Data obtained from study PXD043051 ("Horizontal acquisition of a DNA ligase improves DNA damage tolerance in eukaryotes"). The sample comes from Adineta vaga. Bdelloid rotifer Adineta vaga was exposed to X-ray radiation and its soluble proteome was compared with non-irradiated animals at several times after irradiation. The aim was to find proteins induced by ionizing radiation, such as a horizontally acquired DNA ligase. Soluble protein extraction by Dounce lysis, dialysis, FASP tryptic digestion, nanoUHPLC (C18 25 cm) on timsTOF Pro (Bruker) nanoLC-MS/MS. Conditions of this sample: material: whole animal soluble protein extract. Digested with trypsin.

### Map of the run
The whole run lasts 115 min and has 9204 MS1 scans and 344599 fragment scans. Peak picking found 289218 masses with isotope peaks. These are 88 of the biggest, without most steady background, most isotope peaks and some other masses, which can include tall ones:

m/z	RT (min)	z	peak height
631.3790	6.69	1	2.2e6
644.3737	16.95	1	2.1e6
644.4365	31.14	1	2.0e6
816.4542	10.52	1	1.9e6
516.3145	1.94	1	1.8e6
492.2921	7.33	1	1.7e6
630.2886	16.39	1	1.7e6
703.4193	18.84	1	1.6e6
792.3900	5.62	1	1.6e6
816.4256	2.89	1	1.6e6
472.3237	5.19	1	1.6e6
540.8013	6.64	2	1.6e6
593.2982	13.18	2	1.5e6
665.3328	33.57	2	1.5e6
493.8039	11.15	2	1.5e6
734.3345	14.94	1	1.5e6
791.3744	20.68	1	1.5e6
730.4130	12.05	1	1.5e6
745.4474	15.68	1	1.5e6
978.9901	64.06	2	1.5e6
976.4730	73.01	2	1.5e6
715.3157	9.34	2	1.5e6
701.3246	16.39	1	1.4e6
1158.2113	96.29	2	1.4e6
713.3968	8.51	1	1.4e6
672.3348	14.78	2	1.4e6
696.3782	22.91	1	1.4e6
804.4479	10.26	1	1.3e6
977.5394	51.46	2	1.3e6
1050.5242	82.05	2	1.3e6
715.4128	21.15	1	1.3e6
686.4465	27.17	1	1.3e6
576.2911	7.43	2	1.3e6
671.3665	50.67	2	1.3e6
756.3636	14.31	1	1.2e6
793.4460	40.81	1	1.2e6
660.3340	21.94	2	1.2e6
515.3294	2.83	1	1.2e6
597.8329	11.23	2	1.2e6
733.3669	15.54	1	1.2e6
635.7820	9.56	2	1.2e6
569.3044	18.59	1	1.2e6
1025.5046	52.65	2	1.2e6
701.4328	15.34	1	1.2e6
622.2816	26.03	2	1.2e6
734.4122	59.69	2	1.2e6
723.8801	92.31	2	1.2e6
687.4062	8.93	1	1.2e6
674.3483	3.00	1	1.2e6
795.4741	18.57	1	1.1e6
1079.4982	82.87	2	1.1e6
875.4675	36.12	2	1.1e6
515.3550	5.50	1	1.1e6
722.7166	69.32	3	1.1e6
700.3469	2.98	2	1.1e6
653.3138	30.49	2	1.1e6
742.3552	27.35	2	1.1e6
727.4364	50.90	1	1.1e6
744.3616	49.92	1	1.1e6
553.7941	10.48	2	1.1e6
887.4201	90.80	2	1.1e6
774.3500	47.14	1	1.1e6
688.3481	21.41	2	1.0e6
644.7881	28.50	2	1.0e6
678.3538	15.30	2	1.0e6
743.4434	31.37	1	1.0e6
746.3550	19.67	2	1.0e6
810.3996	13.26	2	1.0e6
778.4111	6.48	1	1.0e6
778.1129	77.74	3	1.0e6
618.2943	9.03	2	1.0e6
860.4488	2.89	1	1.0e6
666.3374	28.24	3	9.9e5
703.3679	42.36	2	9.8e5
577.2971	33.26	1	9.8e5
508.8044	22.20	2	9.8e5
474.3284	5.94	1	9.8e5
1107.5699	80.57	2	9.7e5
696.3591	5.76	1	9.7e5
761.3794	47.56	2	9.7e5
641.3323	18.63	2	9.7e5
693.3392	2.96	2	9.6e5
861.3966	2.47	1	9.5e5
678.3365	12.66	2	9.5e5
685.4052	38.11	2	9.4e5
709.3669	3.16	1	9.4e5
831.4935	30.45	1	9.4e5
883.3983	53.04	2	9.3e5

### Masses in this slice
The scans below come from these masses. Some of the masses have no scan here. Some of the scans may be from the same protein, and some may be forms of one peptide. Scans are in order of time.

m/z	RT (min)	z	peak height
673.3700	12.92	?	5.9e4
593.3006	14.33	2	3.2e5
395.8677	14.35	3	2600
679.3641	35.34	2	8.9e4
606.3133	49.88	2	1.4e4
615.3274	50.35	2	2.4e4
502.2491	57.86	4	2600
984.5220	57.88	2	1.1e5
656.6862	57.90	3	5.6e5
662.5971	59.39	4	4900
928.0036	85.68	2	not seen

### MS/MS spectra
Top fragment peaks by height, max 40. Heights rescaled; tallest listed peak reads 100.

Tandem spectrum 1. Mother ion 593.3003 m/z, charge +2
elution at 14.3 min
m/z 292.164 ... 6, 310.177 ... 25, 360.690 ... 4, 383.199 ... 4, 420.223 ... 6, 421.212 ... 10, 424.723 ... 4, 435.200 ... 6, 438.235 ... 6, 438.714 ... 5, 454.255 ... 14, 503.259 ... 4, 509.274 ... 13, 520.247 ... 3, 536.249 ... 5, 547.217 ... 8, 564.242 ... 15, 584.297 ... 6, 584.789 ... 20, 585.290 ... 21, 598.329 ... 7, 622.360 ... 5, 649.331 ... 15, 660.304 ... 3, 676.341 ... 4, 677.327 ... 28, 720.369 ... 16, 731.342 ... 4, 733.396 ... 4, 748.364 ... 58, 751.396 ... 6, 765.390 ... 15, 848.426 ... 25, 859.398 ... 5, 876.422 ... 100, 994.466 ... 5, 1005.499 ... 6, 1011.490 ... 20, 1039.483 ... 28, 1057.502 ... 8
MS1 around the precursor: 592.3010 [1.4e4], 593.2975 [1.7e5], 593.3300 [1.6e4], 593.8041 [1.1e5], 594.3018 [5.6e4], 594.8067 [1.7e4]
Best candidate: YDREIAQYK
Confidence in the match: 0.99
Fragment ions: 310.177 (y2) | 438.235 (y3) | 509.274 (y4) | 622.360 (y5) | 751.396 (y6) | 454.255 (y7++) | 435.200 (b3) | 564.242 (b4) | 677.327 (b5) | 748.364 (b6) | 876.422 (b7) | 438.714 (b7++) | 1039.483 (b8) | 520.247 (b8++) | 292.164 (y2-H2O) | 420.223 (y3-H2O) | 421.212 (y3-NH3) | 733.396 (y6-H2O) | 1005.499 (y8-NH3) | 503.259 (y8-NH3++) | 547.217 (b4-NH3) | 660.304 (b5-NH3) | 731.342 (b6-NH3) | 859.398 (b7-NH3) | 536.249 (a4) | 649.331 (a5) | 720.369 (a6) | 848.426 (a7) | 1011.490 (a8) | 584.297 (parent-H2O++) | 584.789 (parent-NH3++) | 585.290 (parent-NH3++ isotope)

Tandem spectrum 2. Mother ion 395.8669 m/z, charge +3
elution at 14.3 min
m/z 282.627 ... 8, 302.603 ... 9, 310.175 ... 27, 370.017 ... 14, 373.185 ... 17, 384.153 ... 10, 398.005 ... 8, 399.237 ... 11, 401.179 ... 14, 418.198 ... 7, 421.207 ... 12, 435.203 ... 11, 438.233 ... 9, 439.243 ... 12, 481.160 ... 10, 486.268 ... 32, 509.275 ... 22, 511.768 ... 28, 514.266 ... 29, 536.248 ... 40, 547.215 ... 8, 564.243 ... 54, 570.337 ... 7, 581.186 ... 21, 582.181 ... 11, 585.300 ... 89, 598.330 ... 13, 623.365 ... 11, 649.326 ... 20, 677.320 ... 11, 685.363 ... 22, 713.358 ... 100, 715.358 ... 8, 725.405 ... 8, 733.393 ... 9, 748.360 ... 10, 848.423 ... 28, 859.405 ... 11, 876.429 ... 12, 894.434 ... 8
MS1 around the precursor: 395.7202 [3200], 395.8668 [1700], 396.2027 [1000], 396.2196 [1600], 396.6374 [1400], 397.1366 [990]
Same neutral mass as scan 1, at another charge and at about the same time. Shared peaks include scan 1's b3, b4, b5, b6, b7, y2, y3 and y4.
Best candidate: YDREIAQYK
Confidence in the match: 0.99
Fragment ions: 310.175 (y2) | 438.233 (y3) | 509.275 (y4) | 511.768 (y8++) | 435.203 (b3) | 564.243 (b4) | 282.627 (b4++) | 677.320 (b5) | 748.360 (b6) | 876.429 (b7) | 421.207 (y3-NH3) | 733.393 (y6-H2O) | 547.215 (b4-NH3) | 859.405 (b7-NH3) | 536.248 (a4) | 848.423 (a7) | 399.237 (int(REI)) | 401.179 (int(DRE)) | 514.266 (int(DREI))

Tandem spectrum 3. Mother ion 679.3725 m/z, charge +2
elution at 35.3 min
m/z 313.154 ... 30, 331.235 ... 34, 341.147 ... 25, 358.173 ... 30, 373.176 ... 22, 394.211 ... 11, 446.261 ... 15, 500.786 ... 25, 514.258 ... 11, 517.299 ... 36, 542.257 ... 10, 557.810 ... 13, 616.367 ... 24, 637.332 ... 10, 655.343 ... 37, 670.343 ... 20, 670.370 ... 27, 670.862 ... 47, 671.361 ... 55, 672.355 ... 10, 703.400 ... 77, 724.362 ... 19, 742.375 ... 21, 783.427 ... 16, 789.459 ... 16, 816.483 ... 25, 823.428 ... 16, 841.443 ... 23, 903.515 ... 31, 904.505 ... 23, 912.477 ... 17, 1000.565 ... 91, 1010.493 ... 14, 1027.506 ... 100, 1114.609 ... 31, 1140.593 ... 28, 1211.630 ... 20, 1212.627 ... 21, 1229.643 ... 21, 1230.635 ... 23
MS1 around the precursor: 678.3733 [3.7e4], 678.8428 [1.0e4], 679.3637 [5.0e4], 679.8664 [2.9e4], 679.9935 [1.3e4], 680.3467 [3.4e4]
Best candidate: KDNPSLSVADIAK
Confidence in the match: 0.99
Fragment ions: 331.235 (y3) | 446.261 (y4) | 517.299 (y5) | 616.367 (y6) | 703.400 (y7) | 816.483 (y8) | 903.515 (y9) | 1000.565 (y10) | 500.786 (y10++) | 1114.609 (y11) | 557.810 (y11++) | 1229.643 (y12) | 358.173 (b3) | 542.257 (b5) | 655.343 (b6) | 742.375 (b7) | 841.443 (b8) | 912.477 (b9) | 1027.506 (b10) | 514.258 (b10++) | 1140.593 (b11) | 1211.630 (b12) | 341.147 (b3-NH3) | 637.332 (b6-H2O) | 724.362 (b7-H2O) | 823.428 (b8-H2O) | 670.370 (parent-H2O++) | 670.862 (parent-NH3++) | 671.361 (parent-NH3++ isotope) | 1212.627 (b12 isotope) | 1230.635 (y12 isotope)

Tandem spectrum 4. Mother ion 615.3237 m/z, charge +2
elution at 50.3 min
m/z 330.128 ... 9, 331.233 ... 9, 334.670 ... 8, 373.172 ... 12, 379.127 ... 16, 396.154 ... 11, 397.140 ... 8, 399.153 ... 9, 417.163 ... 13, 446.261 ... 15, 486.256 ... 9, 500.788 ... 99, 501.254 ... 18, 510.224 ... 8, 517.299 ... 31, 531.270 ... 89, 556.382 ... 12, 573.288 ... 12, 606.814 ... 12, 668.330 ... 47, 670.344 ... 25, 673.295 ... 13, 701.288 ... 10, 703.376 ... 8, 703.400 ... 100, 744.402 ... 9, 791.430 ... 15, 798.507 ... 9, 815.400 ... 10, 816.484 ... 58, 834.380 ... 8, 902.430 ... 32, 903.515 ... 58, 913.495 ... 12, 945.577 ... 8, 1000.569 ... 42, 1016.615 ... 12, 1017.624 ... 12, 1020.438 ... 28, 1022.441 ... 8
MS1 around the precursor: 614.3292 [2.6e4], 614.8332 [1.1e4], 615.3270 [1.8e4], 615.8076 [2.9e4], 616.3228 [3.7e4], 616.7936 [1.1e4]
Against scan 3, the neutral mass is about 128.10 Da lighter. Shared peaks include scan 3's y3, y4, y5, y7, y8, y9, y10 and y10++.
Best candidate: DNPSLSVADIAK
Confidence in the match: 0.99
Fragment ions: 331.233 (y3) | 446.261 (y4) | 517.299 (y5) | 703.400 (y7) | 816.484 (y8) | 903.515 (y9) | 1000.569 (y10) | 500.788 (y10++) | 396.154 (b4-H2O) | 397.140 (b4-NH3) | 510.224 (b5-NH3) | 606.814 (parent-NH3++) | 373.172 (int(SVAD))

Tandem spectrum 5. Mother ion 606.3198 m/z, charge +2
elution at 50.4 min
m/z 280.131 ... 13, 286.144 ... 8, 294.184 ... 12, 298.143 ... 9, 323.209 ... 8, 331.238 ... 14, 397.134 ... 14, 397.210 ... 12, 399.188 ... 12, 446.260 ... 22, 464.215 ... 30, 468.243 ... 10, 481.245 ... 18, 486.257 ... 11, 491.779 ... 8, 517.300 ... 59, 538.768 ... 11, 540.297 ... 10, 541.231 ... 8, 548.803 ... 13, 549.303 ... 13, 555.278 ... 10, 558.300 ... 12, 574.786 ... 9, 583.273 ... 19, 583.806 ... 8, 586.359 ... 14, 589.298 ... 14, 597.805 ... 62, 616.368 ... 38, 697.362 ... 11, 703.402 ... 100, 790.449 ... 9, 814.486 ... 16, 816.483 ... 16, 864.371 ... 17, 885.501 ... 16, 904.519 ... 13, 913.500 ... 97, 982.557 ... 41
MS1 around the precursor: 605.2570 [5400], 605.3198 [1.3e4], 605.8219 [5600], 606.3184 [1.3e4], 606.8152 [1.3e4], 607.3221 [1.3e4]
Compared with scan 4, this peptide measures about 18.01 Da lighter. Recurring here: that scan's y3, y4, y5, y7 and y8. Shifted by that mass, divided by the ion's charge: scan 4's y9 to 885.501, y10 to 982.557, y10++ to 491.779.
Best candidate: DNPS[-18.0106]LSVADIAK
Confidence in the match: 0.90
Fragment ions: 331.238 (y3) | 446.260 (y4) | 517.300 (y5) | 616.368 (y6) | 703.402 (y7) | 816.483 (y8) | 885.501 (y9) | 982.557 (y10) | 491.779 (y10++) | 548.803 (y11++) | 540.297 (y11-NH3++) | 864.371 (b9-NH3) | 597.805 (parent-NH3++) | 549.303 (y11++ isotope)

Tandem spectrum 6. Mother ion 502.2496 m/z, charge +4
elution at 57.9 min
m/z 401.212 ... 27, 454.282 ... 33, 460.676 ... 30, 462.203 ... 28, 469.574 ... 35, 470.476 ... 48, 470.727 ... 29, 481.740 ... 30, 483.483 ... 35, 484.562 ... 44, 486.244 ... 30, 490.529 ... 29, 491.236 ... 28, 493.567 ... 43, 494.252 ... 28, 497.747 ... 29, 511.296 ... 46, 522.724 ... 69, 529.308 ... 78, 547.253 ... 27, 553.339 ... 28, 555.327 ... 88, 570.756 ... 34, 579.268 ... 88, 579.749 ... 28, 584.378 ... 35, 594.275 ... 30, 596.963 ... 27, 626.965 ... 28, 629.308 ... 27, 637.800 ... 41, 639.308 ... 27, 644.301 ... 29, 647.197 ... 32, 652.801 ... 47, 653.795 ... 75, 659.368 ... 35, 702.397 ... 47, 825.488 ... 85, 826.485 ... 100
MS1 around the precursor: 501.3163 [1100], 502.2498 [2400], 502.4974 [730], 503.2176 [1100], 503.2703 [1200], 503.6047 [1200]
Best candidate: RPLSTFFLFSQDERPK plus a calcium ion in place of two protons (+37.947 Da), site not determined
Confidence in the match: 0.40
Not ruled out: another sequence or form (prob. 0.60)
Fragment ions: 529.308 (y4) | 522.724 (y8++) | 579.268 (y9++) | 652.801 (y10++) | 484.562 (y11+++) | 547.253 (y13+++) | 454.282 (b4) | 555.327 (b5) | 702.397 (b6) | 511.296 (y4-H2O) | 570.756 (y9-NH3++) | 644.301 (y10-NH3++) | 497.747 (parent-H2O++++)

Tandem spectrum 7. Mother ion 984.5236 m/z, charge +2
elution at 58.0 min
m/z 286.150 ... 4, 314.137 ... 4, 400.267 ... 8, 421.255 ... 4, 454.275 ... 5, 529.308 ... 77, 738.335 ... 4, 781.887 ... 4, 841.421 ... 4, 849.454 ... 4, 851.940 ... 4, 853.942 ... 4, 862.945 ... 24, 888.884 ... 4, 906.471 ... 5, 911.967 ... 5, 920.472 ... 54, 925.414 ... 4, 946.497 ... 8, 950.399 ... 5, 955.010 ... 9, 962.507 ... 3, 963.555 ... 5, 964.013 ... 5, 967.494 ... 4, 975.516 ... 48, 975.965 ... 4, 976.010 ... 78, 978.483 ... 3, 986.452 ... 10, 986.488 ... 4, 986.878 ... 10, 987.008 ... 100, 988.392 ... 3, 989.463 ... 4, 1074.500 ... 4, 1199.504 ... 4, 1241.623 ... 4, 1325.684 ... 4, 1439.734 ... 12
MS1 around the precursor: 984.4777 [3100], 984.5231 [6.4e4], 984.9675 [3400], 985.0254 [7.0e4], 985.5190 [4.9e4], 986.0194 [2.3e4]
Best candidate: RPLSTFFLFSQDERPK
Confidence in the match: 0.90
Fragment ions: 400.267 (y3) | 529.308 (y4) | 906.471 (y15++) | 454.275 (b4) | 849.454 (b7) | 1439.734 (b12) | 862.945 (b14++) | 841.421 (y7-H2O) | 989.463 (y8-NH3) | 853.942 (b14-H2O++) | 975.516 (parent-H2O++) | 976.010 (parent-NH3++) | 286.150 (int(ER))

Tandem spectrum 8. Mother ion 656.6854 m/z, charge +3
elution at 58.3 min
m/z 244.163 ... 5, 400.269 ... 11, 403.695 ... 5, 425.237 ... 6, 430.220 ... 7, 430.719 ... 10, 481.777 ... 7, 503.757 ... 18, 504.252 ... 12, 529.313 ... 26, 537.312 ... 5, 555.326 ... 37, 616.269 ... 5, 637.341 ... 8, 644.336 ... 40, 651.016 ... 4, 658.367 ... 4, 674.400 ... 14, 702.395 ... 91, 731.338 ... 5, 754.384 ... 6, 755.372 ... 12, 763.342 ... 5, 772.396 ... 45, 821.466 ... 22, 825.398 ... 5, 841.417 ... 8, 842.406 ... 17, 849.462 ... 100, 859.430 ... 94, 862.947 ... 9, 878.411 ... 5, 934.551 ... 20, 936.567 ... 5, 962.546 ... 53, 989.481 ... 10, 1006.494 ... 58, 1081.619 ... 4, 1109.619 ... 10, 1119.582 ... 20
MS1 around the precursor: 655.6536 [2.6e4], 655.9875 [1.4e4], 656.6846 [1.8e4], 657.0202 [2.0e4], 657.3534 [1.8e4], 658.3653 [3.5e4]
Same neutral mass as scan 7, at another charge and at about the same time. Shared peaks include scan 7's b7, b14++, y3 and y4.
Best candidate: RPLSTFFLFSQDERPK
Confidence in the match: 0.99
Fragment ions: 244.163 (y2) | 400.269 (y3) | 529.313 (y4) | 644.336 (y5) | 772.396 (y6) | 859.430 (y7) | 430.220 (y7++) | 1006.494 (y8) | 503.757 (y8++) | 1119.582 (y9) | 555.326 (b5) | 702.395 (b6) | 849.462 (b7) | 425.237 (b7++) | 962.546 (b8) | 481.777 (b8++) | 1109.619 (b9) | 862.947 (b14++) | 754.384 (y6-H2O) | 755.372 (y6-NH3) | 841.417 (y7-H2O) | 842.406 (y7-NH3) | 989.481 (y8-NH3) | 537.312 (b5-H2O) | 674.400 (a6) | 821.466 (a7) | 934.551 (a8) | 1081.619 (a9) | 651.016 (parent-NH3+++)

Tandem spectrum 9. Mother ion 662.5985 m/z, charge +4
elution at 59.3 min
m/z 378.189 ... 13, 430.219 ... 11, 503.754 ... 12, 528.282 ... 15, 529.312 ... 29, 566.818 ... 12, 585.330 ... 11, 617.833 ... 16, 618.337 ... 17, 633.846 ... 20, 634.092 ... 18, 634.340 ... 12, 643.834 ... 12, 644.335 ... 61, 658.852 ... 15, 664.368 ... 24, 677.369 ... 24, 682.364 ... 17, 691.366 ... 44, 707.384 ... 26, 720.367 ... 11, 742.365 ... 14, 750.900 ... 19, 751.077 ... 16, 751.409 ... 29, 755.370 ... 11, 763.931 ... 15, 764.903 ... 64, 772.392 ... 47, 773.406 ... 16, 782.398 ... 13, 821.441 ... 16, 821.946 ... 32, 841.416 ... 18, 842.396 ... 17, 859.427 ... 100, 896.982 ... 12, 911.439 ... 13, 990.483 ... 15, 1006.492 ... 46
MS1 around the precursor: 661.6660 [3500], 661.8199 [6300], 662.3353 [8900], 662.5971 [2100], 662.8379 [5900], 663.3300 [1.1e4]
Best candidate: DPNAPK[+57.0215]RPLSTFFLFSQDERPK
Confidence in the match: 0.25
Not ruled out: [+57.0215]-DPNAPKRPLSTFFLFSQDERPK (prob. 0.05); another sequence or form (prob. 0.70)
Fragment ions (top candidate): 529.312 (y4) | 644.335 (y5) | 772.392 (y6) | 859.427 (y7) | 430.219 (y7++) | 1006.492 (y8) | 503.754 (y8++) | 617.833 (b11++) | 691.366 (b12++) | 764.903 (b13++) | 821.441 (b14++) | 755.370 (y6-NH3) | 378.189 (y6-NH3++) | 841.416 (y7-H2O) | 842.396 (y7-NH3) | 682.364 (b12-H2O++) | 618.337 (b11++ isotope)

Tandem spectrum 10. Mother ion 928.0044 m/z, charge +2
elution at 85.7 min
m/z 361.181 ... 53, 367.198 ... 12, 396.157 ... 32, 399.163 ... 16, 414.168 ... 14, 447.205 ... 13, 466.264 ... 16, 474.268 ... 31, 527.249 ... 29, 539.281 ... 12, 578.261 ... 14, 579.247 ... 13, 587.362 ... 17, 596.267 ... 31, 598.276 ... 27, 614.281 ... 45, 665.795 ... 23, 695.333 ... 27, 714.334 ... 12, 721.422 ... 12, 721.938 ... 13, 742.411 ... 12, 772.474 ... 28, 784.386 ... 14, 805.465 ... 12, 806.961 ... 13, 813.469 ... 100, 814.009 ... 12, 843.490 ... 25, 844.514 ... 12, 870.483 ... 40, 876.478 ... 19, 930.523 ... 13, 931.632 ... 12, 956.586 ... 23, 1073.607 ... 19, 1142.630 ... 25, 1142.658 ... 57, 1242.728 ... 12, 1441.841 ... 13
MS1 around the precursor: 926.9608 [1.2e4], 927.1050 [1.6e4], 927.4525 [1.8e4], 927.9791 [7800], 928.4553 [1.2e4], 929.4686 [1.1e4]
Against scan 4, this peptide measures about 625.36 Da heavier. Shifted by that mass, divided by the ion's charge: scan 4's y3 to 956.586 (y8 here), y5 to 1142.658 (y10 here), y8 to 1441.841 (y13 here), y10++ to 813.469 (y15++ here).
Best candidate: DNPSLSVADIAK[+57.0215]LIGER
Confidence in the match: 0.90
Fragment ions: 361.181 (y3) | 474.268 (y4) | 587.362 (y5) | 772.474 (y6) | 843.490 (y7) | 956.586 (y8) | 1142.658 (y10) | 1441.841 (y13) | 721.422 (y13++) | 813.469 (y15++) | 870.483 (y16++) | 414.168 (b4) | 527.249 (b5) | 614.281 (b6) | 784.386 (b8) | 396.157 (b4-H2O) | 596.267 (b6-H2O) | 695.333 (b7-H2O)

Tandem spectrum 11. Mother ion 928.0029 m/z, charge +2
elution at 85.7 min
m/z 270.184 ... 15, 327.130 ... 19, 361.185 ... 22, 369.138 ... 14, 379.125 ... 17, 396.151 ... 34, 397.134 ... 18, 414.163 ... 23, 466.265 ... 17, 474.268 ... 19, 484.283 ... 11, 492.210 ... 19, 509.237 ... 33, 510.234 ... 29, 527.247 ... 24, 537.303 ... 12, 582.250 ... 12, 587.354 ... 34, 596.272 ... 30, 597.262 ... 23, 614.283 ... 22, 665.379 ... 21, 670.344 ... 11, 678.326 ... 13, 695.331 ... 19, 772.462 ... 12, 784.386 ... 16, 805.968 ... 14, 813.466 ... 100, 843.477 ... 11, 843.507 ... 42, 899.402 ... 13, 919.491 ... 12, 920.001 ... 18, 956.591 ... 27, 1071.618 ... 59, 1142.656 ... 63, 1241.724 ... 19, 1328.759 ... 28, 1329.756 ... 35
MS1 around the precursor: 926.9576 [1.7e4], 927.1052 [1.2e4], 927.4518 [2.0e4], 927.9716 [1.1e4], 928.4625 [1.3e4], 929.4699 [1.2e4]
The same precursor as scan 10 and at about the same time. Shared peaks include scan 10's y3, y4, y5, y6, y7, y8, y10 and y15++.
Best candidate: DNPSLSVADIAK[+57.0215]LIGER
Confidence in the match: 0.90
Fragment ions: 361.185 (y3) | 474.268 (y4) | 587.354 (y5) | 772.462 (y6) | 843.507 (y7) | 956.591 (y8) | 1071.618 (y9) | 1142.656 (y10) | 1241.724 (y11) | 1328.759 (y12) | 813.466 (y15++) | 327.130 (b3) | 414.163 (b4) | 527.247 (b5) | 614.283 (b6) | 784.386 (b8) | 396.151 (b4-H2O) | 397.134 (b4-NH3) | 509.237 (b5-H2O) | 596.272 (b6-H2O) | 695.331 (b7-H2O) | 919.491 (parent-NH3++) | 1329.756 (y12 isotope)

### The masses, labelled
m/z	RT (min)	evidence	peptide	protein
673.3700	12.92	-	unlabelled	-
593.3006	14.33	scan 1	YDREIAQYK	a variant or close relative of HMG box domain-containing protein (A0A814B2E9)
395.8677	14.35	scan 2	YDREIAQYK	a variant or close relative of HMG box domain-containing protein (A0A814B2E9)
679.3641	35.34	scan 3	KDNPSLSVADIAK	a variant or close relative of HMG box domain-containing protein (A0A814B2E9)
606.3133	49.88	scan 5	DNPS[-18.0106]LSVADIAK	a variant or close relative of HMG box domain-containing protein (A0A814B2E9)
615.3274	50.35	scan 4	DNPSLSVADIAK	a variant or close relative of HMG box domain-containing protein (A0A814B2E9)
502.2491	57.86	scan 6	RPLSTFFLFSQDERPK + a calcium ion in place of two protons (+37.947 Da) (site open) (only a guess)	HMG box domain-containing protein (A0A814B2E9), if the peptide is right
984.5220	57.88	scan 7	RPLSTFFLFSQDERPK	HMG box domain-containing protein (A0A814B2E9)
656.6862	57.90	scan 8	RPLSTFFLFSQDERPK	HMG box domain-containing protein (A0A814B2E9)
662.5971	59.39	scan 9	DPNAPK[+57.0215]RPLSTFFLFSQDERPK (only a guess)	HMG box domain-containing protein (A0A814B2E9), if the peptide is right
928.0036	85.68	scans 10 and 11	DNPSLSVADIAK[+57.0215]LIGER	a variant or close relative of HMG box domain-containing protein (A0A814B2E9)

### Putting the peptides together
- Scans 1, 2, 3, 4, 5, 7, 8, 10 and 11: 5 peptides of HMG box domain-containing protein (JYZ213_LOCUS11739, A0A814B2E9, Adineta steineri) or of its close relatives. Scans 6 and 9 may belong here too.